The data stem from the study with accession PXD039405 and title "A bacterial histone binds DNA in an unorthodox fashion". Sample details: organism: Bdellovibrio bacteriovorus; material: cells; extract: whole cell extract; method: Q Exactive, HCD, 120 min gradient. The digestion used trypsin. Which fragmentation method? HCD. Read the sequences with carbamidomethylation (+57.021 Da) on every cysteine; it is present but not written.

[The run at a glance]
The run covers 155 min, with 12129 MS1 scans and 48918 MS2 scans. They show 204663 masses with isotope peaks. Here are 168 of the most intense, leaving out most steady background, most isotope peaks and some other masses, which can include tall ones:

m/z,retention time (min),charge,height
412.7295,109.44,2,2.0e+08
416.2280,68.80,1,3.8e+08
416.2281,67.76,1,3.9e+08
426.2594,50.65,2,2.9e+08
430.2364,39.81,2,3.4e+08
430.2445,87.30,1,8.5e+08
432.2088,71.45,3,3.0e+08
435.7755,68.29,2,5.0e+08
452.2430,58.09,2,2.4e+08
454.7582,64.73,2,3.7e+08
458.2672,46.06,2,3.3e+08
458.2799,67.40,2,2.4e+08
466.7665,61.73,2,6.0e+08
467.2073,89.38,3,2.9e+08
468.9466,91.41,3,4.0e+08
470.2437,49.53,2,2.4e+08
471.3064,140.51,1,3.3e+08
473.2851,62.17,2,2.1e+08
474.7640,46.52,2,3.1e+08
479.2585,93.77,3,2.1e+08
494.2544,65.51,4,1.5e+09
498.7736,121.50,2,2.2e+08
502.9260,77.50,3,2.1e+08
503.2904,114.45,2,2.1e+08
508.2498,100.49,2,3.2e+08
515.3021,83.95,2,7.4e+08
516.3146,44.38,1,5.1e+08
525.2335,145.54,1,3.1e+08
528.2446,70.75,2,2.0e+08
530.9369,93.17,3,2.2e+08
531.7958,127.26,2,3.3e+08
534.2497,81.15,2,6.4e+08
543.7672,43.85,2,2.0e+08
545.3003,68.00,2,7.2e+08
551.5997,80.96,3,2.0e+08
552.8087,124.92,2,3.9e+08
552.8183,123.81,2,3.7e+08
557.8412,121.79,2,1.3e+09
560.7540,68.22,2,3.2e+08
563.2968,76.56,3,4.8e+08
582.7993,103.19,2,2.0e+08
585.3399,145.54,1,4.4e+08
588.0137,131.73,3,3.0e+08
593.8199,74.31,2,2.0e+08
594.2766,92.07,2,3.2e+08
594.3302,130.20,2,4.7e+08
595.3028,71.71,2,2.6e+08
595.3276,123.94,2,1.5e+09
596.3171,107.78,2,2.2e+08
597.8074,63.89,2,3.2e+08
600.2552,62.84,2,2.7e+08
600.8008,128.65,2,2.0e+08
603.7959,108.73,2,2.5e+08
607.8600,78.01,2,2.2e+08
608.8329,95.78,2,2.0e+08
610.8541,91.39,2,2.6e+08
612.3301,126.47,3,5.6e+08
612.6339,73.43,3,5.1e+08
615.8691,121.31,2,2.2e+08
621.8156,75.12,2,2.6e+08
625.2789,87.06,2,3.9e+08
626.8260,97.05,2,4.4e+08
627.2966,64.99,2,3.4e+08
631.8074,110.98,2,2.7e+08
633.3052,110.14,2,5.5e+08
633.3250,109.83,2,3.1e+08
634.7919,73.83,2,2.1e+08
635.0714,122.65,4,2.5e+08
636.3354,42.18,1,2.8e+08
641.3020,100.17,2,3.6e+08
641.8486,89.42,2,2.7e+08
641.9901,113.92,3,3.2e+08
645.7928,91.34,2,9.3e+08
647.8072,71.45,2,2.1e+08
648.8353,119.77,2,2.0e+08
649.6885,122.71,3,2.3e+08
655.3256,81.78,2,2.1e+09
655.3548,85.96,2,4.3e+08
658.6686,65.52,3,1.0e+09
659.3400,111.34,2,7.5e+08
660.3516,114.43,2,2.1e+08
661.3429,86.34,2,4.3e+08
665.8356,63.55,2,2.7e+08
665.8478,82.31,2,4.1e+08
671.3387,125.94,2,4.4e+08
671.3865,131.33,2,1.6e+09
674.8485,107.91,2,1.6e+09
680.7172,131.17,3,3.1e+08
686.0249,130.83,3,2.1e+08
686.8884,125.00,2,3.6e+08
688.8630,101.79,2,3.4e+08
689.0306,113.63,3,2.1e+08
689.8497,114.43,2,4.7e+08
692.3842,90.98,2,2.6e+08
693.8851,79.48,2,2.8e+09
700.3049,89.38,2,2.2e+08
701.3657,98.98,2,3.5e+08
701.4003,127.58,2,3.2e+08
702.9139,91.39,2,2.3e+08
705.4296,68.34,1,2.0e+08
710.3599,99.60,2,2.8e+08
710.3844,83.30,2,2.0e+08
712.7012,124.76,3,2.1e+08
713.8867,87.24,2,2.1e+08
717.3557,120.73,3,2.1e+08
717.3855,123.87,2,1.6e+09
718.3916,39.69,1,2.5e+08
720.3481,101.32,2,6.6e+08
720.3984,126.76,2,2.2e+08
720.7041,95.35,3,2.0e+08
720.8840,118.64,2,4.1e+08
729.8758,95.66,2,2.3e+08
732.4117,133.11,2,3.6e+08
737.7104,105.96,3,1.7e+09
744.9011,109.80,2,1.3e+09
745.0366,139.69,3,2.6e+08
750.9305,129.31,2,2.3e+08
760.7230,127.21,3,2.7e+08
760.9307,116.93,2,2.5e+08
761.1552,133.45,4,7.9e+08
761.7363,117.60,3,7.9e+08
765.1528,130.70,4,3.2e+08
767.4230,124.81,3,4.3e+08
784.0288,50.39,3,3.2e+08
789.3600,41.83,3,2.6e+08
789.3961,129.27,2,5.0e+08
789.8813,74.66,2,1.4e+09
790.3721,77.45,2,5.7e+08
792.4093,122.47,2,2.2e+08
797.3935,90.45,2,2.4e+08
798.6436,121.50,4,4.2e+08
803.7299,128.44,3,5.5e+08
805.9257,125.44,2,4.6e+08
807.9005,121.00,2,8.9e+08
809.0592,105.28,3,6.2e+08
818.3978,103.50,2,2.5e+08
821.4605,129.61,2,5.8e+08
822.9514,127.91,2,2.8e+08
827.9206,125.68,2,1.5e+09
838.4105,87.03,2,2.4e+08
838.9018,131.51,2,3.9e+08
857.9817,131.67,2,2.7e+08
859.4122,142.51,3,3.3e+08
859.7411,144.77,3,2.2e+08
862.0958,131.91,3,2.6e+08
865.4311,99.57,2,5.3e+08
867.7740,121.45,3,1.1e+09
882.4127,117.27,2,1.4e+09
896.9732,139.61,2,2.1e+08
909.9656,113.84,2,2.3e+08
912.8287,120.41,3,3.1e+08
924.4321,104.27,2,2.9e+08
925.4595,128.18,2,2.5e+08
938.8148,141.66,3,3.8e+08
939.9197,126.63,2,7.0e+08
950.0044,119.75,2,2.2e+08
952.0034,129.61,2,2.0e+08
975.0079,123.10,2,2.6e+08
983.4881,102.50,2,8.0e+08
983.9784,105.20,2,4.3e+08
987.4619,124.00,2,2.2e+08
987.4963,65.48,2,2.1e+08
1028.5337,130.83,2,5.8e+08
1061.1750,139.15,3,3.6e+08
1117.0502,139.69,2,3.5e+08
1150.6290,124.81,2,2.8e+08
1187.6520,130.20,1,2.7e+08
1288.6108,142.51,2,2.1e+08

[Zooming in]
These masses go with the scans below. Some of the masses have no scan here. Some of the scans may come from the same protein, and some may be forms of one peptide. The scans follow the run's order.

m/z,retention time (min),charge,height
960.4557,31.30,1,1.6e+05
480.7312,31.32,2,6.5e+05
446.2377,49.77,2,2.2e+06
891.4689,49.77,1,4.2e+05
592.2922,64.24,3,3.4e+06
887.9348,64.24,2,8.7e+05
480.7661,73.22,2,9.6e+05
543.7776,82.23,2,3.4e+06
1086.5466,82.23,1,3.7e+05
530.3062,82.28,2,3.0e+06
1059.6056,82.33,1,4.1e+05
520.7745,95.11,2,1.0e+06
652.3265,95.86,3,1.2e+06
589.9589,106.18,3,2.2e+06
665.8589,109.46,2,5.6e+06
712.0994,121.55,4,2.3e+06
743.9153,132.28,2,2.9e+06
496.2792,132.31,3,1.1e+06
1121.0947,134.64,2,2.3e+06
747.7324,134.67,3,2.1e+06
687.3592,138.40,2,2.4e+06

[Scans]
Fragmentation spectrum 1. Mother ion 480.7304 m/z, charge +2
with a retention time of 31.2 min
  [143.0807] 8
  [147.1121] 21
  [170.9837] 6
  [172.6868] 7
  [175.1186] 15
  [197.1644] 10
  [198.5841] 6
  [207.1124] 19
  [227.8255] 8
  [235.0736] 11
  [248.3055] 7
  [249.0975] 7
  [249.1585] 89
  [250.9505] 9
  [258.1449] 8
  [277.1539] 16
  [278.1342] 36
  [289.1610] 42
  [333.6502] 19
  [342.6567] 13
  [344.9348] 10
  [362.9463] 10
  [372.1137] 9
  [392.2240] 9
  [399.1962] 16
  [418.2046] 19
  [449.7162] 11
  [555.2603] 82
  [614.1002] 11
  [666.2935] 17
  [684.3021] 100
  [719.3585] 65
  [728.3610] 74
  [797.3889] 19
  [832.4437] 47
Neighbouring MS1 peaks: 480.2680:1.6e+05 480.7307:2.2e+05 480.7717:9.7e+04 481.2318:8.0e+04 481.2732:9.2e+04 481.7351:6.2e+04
Assignment: YLEHENR (prob. 99%)
Annotated peaks: 684.3021 -> y5, 249.1585 -> a2, 555.2603 -> y4, 289.1610 -> y2, 278.1342 -> y4++, 333.6502 -> y5-H2O++, 797.3889 -> y6, 418.2046 -> y3, 666.2935 -> y5-H2O, 399.1962 -> y6++, 277.1539 -> b2, 175.1186 -> y1, 342.6567 -> y5++

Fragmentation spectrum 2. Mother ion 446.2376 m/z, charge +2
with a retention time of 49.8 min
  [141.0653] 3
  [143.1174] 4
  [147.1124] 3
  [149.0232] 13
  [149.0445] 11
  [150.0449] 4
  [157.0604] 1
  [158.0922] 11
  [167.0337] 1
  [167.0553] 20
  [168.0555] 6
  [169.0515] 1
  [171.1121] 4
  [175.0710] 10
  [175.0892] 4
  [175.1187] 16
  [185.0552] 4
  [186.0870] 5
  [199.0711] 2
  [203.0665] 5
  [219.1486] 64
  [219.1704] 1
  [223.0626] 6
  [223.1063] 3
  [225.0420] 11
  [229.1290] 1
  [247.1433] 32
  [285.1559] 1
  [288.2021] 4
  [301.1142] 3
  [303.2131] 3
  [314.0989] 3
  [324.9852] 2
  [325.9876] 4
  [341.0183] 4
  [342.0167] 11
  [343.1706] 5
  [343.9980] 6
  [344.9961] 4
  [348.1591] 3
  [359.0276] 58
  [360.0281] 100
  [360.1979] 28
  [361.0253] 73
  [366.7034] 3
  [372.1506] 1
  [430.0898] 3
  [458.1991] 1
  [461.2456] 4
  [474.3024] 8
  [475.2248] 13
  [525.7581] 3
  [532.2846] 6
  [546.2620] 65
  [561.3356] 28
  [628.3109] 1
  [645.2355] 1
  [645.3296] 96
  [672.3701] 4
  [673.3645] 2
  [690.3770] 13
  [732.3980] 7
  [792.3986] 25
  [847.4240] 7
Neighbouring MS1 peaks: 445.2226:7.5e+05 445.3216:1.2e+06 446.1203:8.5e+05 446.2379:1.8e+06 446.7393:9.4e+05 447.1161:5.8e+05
Assignment: VFVADNAR (prob. 99%)
Annotated peaks: 645.3296 -> y6, 546.2620 -> y5, 219.1486 -> a2, 247.1433 -> b2, 360.1979 -> y3, 792.3986 -> y7, 175.1187 -> y1, 475.2248 -> y4, 158.0922 -> y1-NH3, 186.0870 -> int(NA), 343.1706 -> y3-NH3, 171.1121 -> int(VA), 143.1174 -> int(VA-CO), 301.1142 -> int(ADN), 372.1506 -> int(ADNA), 628.3109 -> b6-H2O, 458.1991 -> y4-NH3

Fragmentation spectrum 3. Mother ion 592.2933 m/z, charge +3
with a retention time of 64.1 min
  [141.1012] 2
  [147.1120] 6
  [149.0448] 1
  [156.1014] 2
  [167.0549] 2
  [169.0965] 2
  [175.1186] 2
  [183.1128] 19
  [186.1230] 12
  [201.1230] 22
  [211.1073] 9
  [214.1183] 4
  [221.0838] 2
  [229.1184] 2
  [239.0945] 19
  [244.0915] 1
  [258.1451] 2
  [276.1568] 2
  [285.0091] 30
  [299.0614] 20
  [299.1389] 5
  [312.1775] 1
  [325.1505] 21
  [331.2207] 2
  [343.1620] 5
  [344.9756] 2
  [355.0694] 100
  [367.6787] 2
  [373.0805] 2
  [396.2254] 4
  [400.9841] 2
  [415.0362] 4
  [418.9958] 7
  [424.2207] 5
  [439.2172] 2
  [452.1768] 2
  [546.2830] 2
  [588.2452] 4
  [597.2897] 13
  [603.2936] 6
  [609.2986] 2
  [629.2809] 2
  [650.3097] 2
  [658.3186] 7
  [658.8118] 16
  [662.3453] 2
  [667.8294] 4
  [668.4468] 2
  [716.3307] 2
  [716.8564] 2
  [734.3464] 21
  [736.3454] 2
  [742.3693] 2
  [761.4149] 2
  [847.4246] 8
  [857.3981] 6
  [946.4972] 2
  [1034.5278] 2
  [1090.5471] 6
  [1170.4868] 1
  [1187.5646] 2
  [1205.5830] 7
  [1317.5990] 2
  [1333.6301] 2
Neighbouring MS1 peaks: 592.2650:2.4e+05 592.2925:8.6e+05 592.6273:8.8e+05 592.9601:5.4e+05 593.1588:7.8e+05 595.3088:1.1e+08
Assignment: EVNVQDGSVIHGTYEK (prob. 99%)
Annotated peaks: 201.1230 -> a2, 325.1505 -> b3-H2O, 734.3464 -> y6, 658.8118 -> y12-NH3++, 597.2897 -> y5, 211.1073 -> b2-H2O, 847.4246 -> y7, 1205.5830 -> y11, 658.3186 -> y12-H2O++, 1090.5471 -> y10, 147.1120 -> y1, 603.2936 -> y11++, 424.2207 -> y7++, 343.1620 -> b3, 229.1184 -> b2, 609.2986 -> b12-H2O++, 439.2172 -> y3, 946.4972 -> y8, 716.8564 -> y13++, 367.6787 -> y6++, 258.1451 -> y2-H2O, 716.3307 -> y6-H2O, 276.1568 -> y2, 1333.6301 -> y12, 1187.5646 -> y11-H2O

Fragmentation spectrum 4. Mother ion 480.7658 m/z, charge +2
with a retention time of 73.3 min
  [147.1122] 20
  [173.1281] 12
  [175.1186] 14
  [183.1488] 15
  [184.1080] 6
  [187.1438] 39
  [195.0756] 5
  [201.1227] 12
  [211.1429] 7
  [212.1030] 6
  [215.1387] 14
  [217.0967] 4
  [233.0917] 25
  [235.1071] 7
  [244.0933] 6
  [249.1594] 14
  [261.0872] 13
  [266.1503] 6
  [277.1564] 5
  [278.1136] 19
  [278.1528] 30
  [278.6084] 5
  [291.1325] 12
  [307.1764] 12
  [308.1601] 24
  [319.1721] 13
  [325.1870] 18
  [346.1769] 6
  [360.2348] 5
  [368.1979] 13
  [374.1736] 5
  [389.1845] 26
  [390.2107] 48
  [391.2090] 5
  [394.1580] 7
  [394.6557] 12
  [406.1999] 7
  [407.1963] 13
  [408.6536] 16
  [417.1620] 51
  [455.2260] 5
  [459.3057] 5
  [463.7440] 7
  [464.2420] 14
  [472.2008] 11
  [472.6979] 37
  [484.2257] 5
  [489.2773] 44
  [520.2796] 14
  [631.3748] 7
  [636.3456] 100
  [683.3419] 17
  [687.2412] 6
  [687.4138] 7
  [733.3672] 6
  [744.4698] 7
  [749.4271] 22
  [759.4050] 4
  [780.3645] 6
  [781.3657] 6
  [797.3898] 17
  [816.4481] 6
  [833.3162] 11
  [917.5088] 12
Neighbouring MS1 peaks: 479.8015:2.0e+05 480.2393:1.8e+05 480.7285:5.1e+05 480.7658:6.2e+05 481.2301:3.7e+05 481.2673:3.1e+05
Assignment: NPLFVASGR (prob. 99%)
Annotated peaks: 636.3456 -> y6, 390.2107 -> y4, 489.2773 -> y5, 308.1601 -> b3-NH3, 749.4271 -> y7, 325.1870 -> b3, 175.1186 -> y1, 319.1721 -> y3, 307.1764 -> b3-H2O, 212.1030 -> b2, 184.1080 -> a2, 455.2260 -> b4-NH3, 195.0756 -> b2-NH3
Probably co-isolated: YNYIEMK, 2+, precursor 480.73. Ions: 147.1122 -> y1, 278.1136 -> b2, 278.1528 -> y2, 407.1963 -> y3, 520.2796 -> y4, 683.3419 -> y5, 797.3898 -> y6

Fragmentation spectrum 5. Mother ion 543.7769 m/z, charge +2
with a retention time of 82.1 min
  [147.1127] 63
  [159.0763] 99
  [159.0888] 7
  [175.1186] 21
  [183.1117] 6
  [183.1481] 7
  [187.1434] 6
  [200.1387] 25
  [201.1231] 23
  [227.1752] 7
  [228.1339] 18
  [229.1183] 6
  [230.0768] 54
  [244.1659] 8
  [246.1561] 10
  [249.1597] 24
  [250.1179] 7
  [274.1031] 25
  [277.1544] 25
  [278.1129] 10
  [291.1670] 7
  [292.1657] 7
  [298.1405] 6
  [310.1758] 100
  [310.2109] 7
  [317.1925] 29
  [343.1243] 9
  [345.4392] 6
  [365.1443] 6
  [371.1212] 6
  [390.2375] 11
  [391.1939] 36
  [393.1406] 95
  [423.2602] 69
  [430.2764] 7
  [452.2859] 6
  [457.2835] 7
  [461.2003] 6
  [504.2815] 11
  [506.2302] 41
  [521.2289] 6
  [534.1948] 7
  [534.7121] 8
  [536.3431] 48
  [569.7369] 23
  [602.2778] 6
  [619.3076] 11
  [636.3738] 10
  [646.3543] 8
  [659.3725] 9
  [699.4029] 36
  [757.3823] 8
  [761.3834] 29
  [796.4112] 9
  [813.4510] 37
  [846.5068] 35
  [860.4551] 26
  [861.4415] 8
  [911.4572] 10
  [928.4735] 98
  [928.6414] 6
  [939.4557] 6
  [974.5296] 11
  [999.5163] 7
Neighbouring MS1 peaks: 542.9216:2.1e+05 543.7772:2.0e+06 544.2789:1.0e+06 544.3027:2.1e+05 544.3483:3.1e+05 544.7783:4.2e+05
Assignment: SADNYLLYK (prob. 99%)
Annotated peaks: 310.1758 -> y2, 159.0763 -> b2, 928.4735 -> y7, 393.1406 -> int(DNY), 423.2602 -> y3, 147.1127 -> y1, 230.0768 -> int(DN), 536.3431 -> y4, 813.4510 -> y6, 699.4029 -> y5, 277.1544 -> int(YL), 274.1031 -> b3, 249.1597 -> int(YL-CO), 504.2815 -> int(NYLL), 911.4572 -> y7-NH3, 278.1129 -> int(NY), 227.1752 -> int(LL), 292.1657 -> y2-H2O, 250.1179 -> int(NY-CO), 999.5163 -> y8, 371.1212 -> b4-NH3
Probably co-isolated: KIPLVFVSGK, 2+, precursor 544.35. Ions: 291.1670 -> y3, 390.2375 -> y4, 636.3738 -> y6, 846.5068 -> y8

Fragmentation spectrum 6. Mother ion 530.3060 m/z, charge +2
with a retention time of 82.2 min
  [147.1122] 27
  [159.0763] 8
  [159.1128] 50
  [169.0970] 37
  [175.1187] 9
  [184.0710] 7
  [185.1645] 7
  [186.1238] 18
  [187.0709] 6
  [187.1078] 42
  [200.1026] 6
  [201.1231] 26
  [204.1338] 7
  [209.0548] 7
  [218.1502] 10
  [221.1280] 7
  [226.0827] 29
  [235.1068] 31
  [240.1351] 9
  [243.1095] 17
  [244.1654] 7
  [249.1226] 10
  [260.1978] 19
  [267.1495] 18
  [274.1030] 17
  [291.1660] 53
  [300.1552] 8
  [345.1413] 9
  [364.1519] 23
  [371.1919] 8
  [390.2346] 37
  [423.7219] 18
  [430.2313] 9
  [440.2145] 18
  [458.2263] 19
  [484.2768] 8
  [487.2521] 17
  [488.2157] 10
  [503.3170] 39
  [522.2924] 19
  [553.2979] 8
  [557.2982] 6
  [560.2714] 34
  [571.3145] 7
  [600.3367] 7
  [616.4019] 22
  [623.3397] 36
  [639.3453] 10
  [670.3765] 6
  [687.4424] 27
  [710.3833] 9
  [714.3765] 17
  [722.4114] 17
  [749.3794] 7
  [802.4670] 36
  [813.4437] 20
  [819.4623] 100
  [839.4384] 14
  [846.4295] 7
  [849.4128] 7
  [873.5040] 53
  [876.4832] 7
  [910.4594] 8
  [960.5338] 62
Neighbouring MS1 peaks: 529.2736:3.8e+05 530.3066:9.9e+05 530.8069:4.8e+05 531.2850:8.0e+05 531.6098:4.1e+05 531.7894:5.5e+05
Assignment: VSADALLVSGK (prob. 99%)
Annotated peaks: 960.5338 -> y10, 291.1660 -> y3, 873.5040 -> y9, 159.1128 -> a2, 187.1078 -> b2, 503.3170 -> y5, 169.0970 -> b2-H2O, 390.2346 -> y4, 802.4670 -> y8, 147.1122 -> y1, 687.4424 -> y7, 616.4019 -> y6, 186.1238 -> y2-H2O, 274.1030 -> int(SAD), 240.1351 -> b3-H2O, 345.1413 -> int(SADA), 371.1919 -> int(ADAL), 300.1552 -> int(DAL), 159.0763 -> int(SA), 204.1338 -> y2, 670.3765 -> b7, 557.2982 -> b6, 187.0709 -> int(AD)
Probably co-isolated: FTVNLGGEPK, 2+, precursor 531.29. Ions: 244.1654 -> y2, 249.1226 -> b2, 430.2313 -> y4, 487.2521 -> y5, 600.3367 -> y6, 714.3765 -> y7, 813.4437 -> y8

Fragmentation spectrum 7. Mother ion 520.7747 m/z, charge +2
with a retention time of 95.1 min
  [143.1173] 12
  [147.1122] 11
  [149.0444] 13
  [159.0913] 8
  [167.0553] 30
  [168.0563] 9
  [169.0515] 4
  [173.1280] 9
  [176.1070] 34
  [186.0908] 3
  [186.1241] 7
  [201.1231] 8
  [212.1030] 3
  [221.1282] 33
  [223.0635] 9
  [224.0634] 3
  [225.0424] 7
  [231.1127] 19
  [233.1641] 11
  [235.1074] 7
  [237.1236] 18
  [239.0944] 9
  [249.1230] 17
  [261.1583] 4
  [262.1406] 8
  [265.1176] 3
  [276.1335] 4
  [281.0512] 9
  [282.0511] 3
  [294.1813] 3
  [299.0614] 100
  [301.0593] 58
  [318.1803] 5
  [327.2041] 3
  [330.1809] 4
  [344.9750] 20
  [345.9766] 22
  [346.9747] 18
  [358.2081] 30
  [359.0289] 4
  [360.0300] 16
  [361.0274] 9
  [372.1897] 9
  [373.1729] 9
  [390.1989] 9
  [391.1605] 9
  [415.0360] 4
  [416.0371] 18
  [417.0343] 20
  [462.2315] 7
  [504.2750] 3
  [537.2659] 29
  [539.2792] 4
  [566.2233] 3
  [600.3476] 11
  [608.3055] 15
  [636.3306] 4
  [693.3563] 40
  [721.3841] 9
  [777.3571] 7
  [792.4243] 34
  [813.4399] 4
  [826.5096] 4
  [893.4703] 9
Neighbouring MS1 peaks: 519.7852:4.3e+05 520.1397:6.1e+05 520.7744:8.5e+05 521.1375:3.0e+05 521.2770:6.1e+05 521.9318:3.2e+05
Assignment: FTVGVFQDK (prob. 99%)
Annotated peaks: 693.3563 -> y6, 792.4243 -> y7, 221.1282 -> a2, 537.2659 -> y4, 231.1127 -> b2-H2O, 249.1230 -> b2, 147.1122 -> y1, 893.4703 -> y8, 372.1897 -> y3-H2O, 373.1729 -> y3-NH3, 391.1605 -> int(FQD), 390.1989 -> y3, 262.1406 -> y2, 636.3306 -> y5, 330.1809 -> b3-H2O, 504.2750 -> b5

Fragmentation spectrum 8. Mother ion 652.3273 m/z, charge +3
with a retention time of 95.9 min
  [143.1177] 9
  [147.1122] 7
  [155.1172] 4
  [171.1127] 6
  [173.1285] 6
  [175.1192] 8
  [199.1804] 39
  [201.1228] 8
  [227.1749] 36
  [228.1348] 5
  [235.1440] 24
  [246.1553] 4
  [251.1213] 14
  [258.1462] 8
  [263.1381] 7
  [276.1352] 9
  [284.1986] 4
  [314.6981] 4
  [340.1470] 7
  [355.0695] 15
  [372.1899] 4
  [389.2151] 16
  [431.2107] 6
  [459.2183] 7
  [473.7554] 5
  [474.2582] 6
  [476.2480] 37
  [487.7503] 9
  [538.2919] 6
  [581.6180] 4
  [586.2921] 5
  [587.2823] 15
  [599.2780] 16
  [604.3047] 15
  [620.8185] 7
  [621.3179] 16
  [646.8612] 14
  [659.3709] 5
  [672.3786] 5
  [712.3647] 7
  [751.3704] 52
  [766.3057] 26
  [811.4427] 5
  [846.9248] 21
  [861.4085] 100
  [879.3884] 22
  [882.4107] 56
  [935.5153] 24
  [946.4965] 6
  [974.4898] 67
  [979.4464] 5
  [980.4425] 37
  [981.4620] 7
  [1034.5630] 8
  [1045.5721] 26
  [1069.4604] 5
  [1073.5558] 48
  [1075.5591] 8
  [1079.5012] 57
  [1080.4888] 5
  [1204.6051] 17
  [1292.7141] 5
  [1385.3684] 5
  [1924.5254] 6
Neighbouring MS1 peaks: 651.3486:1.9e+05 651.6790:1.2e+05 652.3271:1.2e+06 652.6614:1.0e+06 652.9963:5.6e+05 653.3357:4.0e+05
Assignment: YVTRPEDLVMFQSNQK (prob. 99%)
Annotated peaks: 861.4085 -> b7, 974.4898 -> b8, 882.4107 -> y7, 751.3704 -> y6, 1073.5558 -> b9, 476.2480 -> y4, 1045.5721 -> a9, 235.1440 -> a2, 846.9248 -> y14++, 1204.6051 -> b10, 389.2151 -> y3, 604.3047 -> y5, 587.2823 -> y5-NH3, 276.1352 -> int(FQ), 487.7503 -> b8++, 258.1462 -> y2-NH3, 201.1228 -> int(VT), 459.2183 -> y4-NH3, 147.1122 -> y1, 263.1381 -> b2, 431.2107 -> b7++, 173.1285 -> int(VT-CO), 946.4965 -> a8, 586.2921 -> y5-H2O, 372.1899 -> y3-NH3

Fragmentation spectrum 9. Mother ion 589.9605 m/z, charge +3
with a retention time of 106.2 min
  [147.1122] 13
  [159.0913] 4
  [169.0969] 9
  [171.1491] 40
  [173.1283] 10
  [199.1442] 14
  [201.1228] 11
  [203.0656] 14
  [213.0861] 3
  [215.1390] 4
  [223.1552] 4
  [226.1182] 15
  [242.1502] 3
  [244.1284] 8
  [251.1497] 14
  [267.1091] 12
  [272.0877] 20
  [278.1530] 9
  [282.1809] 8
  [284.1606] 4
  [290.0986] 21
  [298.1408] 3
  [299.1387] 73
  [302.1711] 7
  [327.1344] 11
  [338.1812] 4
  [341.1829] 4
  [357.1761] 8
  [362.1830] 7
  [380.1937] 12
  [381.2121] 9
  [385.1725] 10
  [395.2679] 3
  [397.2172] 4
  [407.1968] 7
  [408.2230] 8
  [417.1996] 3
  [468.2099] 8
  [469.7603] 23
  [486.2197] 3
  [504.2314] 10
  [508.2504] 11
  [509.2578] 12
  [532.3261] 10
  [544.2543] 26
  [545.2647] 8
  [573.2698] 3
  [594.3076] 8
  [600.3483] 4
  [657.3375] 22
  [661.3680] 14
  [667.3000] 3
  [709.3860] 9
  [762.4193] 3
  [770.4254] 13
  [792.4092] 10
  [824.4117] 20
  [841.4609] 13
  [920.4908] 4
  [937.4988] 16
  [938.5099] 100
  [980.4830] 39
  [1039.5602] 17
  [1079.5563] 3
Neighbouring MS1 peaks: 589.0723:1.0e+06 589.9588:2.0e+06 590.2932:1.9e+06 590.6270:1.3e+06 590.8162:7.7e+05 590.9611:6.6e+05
Assignment: YYSDSLTPAILHEMK (prob. 99%)
Annotated peaks: 938.5099 -> y8, 299.1387 -> a2, 544.2543 -> y4, 469.7603 -> y8++, 657.3375 -> y5, 290.0986 -> int(SDS), 272.0877 -> int(SDS-H2O), 1039.5602 -> y9, 203.0656 -> int(SD), 661.3680 -> int(PAILHE), 251.1497 -> int(LH), 770.4254 -> y6, 841.4609 -> y7, 147.1122 -> y1, 380.1937 -> int(LHE), 267.1091 -> int(HE), 327.1344 -> b2, 201.1228 -> int(SL), 532.3261 -> int(PAILH), 173.1283 -> int(SL-CO), 278.1530 -> y2, 169.0969 -> int(PA), 282.1809 -> int(PAI), 362.1830 -> int(LHE-H2O), 407.1968 -> y3, 302.1711 -> int(SLT), 223.1552 -> int(LH-CO), 215.1390 -> int(LT), 284.1606 -> int(SLT-H2O), 395.2679 -> int(PAIL), 417.1996 -> int(DSLT)
Probably co-isolated: VVGSIEWFNK, 2+, precursor 589.81. Ions: 199.1442 -> b2, 408.2230 -> y3, 594.3076 -> y4, 980.4830 -> y8, 1079.5563 -> y9

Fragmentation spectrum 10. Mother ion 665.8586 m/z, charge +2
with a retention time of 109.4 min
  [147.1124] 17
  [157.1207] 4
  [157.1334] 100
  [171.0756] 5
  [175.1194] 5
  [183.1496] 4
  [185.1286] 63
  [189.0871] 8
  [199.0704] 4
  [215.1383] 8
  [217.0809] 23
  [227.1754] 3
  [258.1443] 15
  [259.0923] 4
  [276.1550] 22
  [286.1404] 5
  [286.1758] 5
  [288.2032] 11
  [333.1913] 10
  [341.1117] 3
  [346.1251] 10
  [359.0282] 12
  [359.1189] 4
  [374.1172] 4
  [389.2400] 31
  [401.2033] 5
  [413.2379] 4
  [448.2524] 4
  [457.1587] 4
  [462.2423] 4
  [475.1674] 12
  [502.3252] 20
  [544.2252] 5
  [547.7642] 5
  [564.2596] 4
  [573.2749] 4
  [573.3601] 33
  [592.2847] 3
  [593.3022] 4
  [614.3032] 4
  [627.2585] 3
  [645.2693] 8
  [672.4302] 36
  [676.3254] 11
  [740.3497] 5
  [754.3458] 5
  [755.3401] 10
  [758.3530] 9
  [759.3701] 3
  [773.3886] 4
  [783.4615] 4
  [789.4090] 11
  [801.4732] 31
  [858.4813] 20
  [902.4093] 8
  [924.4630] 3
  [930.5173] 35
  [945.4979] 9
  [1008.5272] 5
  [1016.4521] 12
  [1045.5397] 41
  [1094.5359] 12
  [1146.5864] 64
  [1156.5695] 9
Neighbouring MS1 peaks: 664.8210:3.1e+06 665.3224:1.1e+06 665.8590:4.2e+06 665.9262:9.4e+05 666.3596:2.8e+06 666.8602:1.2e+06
Assignment: ALTDEEVALLEK (prob. 99%)
Annotated peaks: 157.1334 -> a2, 1146.5864 -> y10, 185.1286 -> b2, 1045.5397 -> y9, 672.4302 -> y6, 930.5173 -> y8, 573.3601 -> y5, 389.2400 -> y3, 801.4732 -> y7, 217.0809 -> int(TD), 276.1550 -> y2, 502.3252 -> y4, 147.1124 -> y1, 258.1443 -> y2-H2O, 475.1674 -> int(TDEE), 346.1251 -> int(TDE), 758.3530 -> b7, 189.0871 -> int(TD-CO), 215.1383 -> int(LT), 401.2033 -> b4, 740.3497 -> b7-H2O, 286.1758 -> b3, 199.0704 -> int(TD-H2O), 783.4615 -> y7-H2O, 413.2379 -> int(EVAL), 259.0923 -> int(EE), 374.1172 -> int(DEE), 227.1754 -> int(LL), 924.4630 -> b9-H2O

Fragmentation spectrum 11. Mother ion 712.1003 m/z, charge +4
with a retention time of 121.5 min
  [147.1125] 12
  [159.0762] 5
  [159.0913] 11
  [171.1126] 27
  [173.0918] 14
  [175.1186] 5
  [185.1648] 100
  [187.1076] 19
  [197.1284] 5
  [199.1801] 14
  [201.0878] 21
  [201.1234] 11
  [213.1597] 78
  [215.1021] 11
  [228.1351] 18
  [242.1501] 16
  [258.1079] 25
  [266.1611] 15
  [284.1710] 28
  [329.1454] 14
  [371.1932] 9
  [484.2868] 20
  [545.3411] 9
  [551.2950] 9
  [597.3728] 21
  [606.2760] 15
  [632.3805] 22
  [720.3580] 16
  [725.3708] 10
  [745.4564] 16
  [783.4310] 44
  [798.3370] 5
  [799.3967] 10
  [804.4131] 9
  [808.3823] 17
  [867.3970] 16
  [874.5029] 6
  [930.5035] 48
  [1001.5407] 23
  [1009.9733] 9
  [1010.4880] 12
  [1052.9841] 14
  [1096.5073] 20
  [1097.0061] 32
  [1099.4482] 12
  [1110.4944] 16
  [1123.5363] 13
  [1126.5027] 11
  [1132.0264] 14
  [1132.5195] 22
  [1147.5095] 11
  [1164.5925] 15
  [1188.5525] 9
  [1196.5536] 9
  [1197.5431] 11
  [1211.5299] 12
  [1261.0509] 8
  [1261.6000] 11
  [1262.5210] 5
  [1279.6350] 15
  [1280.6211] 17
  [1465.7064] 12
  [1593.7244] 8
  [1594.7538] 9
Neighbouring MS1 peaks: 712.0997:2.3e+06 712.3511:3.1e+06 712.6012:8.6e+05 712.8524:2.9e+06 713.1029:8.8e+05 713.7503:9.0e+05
Assignment: VLLGAEASSAESHQWDYAFADLSLHK (prob. 99%)
Annotated peaks: 185.1648 -> a2, 213.1597 -> b2, 930.5035 -> y8, 783.4310 -> y7, 1097.0061 -> y19++ M+1, 284.1710 -> y2, 171.1126 -> int(LG), 258.1079 -> int(GAE), 1001.5407 -> y9, 1132.5195 -> y20++ M+1, 201.0878 -> int(AE), 597.3728 -> y5, 484.2868 -> y4, 1096.5073 -> y19++, 242.1501 -> int(LGA), 1164.5925 -> y10, 1279.6350 -> y11, 266.1611 -> y2-H2O, 173.0918 -> int(AE-CO), 1132.0264 -> y20++, 1052.9841 -> y18++, 329.1454 -> int(GAEA), 147.1125 -> y1, 1465.7064 -> y12, 201.1234 -> int(LS), 159.0913 -> immonium W, 1196.5536 -> y21++, 371.1932 -> int(LGAE), 159.0762 -> int(AS)

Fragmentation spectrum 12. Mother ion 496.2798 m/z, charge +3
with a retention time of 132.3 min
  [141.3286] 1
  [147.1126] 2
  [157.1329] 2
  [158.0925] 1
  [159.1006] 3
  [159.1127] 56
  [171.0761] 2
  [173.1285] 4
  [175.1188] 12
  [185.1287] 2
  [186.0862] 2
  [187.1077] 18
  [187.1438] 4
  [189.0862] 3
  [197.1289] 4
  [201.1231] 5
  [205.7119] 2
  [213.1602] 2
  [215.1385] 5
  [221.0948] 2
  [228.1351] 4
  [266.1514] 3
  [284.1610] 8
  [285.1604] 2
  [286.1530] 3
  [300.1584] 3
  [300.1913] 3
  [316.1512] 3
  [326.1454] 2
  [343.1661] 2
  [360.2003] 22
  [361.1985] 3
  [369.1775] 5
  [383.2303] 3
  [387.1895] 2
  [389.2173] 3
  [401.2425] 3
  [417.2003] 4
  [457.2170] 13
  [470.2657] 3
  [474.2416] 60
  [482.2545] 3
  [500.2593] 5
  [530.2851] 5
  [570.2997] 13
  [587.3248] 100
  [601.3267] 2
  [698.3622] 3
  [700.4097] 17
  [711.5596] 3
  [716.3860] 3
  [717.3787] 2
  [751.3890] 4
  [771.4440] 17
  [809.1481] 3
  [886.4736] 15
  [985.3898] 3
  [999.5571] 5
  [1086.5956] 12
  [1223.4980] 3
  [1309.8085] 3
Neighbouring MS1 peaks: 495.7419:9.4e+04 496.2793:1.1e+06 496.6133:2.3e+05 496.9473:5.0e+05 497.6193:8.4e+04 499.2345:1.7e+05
Assignment: SVLTSLDAILNGQR (prob. 99%)
Annotated peaks: 587.3248 -> y5, 474.2416 -> y4, 159.1127 -> a2, 360.2003 -> y3, 187.1077 -> b2, 700.4097 -> y6, 771.4440 -> y7, 886.4736 -> y8, 457.2170 -> y4-NH3, 570.2997 -> y5-NH3, 1086.5956 -> y10, 175.1188 -> y1, 999.5571 -> y9, 201.1231 -> int(SL), 215.1385 -> int(LT), 187.1438 -> int(LT-CO), 417.2003 -> int(TSLD), 197.1289 -> int(LT-H2O), 173.1285 -> int(SL-CO), 228.1351 -> int(LN), 316.1512 -> int(SLD), 300.1913 -> b3, 189.0862 -> int(TS), 401.2425 -> b4, 716.3860 -> b7, 286.1530 -> y2-NH3, 383.2303 -> b4-H2O, 470.2657 -> b5-H2O, 387.1895 -> int(SLDA), 185.1287 -> int(AI), 157.1329 -> int(AI-CO), 213.1602 -> int(VL), 186.0862 -> int(GQ), 171.0761 -> int(TS-H2O), 158.0925 -> y1-NH3

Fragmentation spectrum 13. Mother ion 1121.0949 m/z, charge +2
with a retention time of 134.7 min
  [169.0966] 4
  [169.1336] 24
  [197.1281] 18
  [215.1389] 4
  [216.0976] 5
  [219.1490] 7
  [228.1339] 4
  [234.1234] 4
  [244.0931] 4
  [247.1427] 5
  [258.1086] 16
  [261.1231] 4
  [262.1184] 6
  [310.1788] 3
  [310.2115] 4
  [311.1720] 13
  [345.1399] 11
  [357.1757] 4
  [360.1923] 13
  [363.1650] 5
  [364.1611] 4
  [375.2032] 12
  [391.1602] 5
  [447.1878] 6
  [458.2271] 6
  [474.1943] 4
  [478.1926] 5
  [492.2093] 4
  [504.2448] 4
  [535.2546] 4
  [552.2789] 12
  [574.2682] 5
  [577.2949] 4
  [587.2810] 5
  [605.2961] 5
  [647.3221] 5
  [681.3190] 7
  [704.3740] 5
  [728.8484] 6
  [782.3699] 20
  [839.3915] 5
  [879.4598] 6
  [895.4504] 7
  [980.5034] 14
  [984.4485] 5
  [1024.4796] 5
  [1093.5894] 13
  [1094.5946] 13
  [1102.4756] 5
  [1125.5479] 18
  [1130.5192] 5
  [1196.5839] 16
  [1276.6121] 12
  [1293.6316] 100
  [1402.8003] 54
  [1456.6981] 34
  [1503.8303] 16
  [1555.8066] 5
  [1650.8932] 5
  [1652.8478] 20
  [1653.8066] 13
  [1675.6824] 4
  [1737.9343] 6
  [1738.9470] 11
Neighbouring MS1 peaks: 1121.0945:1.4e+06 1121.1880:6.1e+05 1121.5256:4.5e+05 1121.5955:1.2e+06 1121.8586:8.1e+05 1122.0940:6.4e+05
Assignment: FVQESFTPLVITENFTQLK (prob. 99%)
Annotated peaks: 1402.8003 -> y12, 1503.8303 -> y13, 980.5034 -> y8, 1094.5946 -> y9 M+1, 1093.5894 -> y9, 375.2032 -> b3, 345.1399 -> int(QES), 1738.9470 -> y15 M+1, 219.1490 -> a2, 1737.9343 -> y15, 879.4598 -> y7, 458.2271 -> int(ITEN), 839.3915 -> b7, 391.1602 -> int(ENF), 363.1650 -> int(NFT), 247.1427 -> b2, 1650.8932 -> y14, 310.2115 -> int(PLV), 492.2093 -> int(QESF), 504.2448 -> b4, 357.1757 -> int(VQE)

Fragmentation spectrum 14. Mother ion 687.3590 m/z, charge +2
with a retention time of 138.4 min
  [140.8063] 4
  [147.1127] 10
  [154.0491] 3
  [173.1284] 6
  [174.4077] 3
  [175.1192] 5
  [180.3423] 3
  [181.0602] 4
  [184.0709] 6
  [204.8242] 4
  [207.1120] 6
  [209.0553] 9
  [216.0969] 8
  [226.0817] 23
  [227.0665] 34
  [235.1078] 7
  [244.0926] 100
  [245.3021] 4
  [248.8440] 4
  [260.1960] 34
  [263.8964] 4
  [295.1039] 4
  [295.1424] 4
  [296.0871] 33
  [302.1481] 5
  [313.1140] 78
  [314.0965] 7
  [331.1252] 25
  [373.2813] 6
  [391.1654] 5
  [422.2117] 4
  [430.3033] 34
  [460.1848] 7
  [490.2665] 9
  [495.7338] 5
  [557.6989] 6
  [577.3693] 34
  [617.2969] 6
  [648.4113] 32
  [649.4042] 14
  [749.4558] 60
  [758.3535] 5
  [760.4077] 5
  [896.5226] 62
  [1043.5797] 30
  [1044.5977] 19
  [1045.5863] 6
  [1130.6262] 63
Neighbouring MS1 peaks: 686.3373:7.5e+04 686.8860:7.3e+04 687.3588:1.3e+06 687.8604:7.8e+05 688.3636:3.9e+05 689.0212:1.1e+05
Assignment: DQSFFTAFGILK (prob. 99%)
Annotated peaks: 244.0926 -> b2, 313.1140 -> b3-H2O, 1130.6262 -> y10, 896.5226 -> y8, 749.4558 -> y7, 430.3033 -> y4, 227.0665 -> b2-NH3, 260.1960 -> y2, 577.3693 -> y5, 648.4113 -> y6, 331.1252 -> b3, 226.0817 -> b2-H2O, 147.1127 -> y1, 216.0969 -> a2, 235.1078 -> int(SF), 460.1848 -> b4-H2O, 314.0965 -> b3-NH3, 207.1120 -> int(SF-CO), 373.2813 -> y3, 295.1424 -> int(FF)

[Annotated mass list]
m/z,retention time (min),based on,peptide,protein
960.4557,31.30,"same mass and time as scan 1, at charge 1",YLEHENR,cyaB
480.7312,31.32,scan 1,YLEHENR,cyaB
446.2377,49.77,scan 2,VFVADNAR,Bacterial transferase family protein (Q6MLD0)
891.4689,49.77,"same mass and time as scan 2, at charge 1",VFVADNAR,Bacterial transferase family protein (Q6MLD0)
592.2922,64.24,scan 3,EVNVQDGSVIHGTYEK,Bacterial transferase family protein (Q6MLD0)
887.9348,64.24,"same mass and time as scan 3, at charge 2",EVNVQDGSVIHGTYEK,Bacterial transferase family protein (Q6MLD0)
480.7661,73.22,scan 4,NPLFVASGR,cyaB
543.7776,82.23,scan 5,SADNYLLYK,Bacterial transferase family protein (Q6MLD0)
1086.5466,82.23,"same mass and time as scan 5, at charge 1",SADNYLLYK,Bacterial transferase family protein (Q6MLD0)
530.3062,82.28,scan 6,VSADALLVSGK,cyaB
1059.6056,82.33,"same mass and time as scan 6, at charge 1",VSADALLVSGK,cyaB
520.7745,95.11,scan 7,FTVGVFQDK,cyaB
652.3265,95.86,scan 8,YVTRPEDLVMFQSNQK,hisB
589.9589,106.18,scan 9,YYSDSLTPAILHEMK,cyaB
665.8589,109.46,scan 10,ALTDEEVALLEK,Bacterial transferase family protein (Q6MLD0)
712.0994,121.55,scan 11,VLLGAEASSAESHQWDYAFADLSLHK,hisB
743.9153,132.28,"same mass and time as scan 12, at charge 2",SVLTSLDAILNGQR,hisB
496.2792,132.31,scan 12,SVLTSLDAILNGQR,hisB
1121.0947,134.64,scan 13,FVQESFTPLVITENFTQLK,cyaB
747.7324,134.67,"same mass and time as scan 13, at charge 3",FVQESFTPLVITENFTQLK,cyaB
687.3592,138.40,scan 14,DQSFFTAFGILK,cyaB

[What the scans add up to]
- Scans 1, 4, 6, 7, 9, 13 and 14: 7 peptides of Adenylate cyclase, putative (cyaB, Q6MRJ8). These scans cover residues 52-70, 134-142, 220-241, 468-479, 579-589 and 608-616 of its 649 residues.
- Scans 2, 3, 5 and 10: 4 peptides of Bacterial transferase family protein (Bd2082, Q6MLD0). These scans cover residues 19-26, 57-72 and 146-166 of its 169 residues.
- Scans 8, 11 and 12: 3 peptides of D,D-heptose 1,7-bisphosphate phosphatase (hisB, Q6MJ42). These scans cover residues 60-115 of its 327 residues.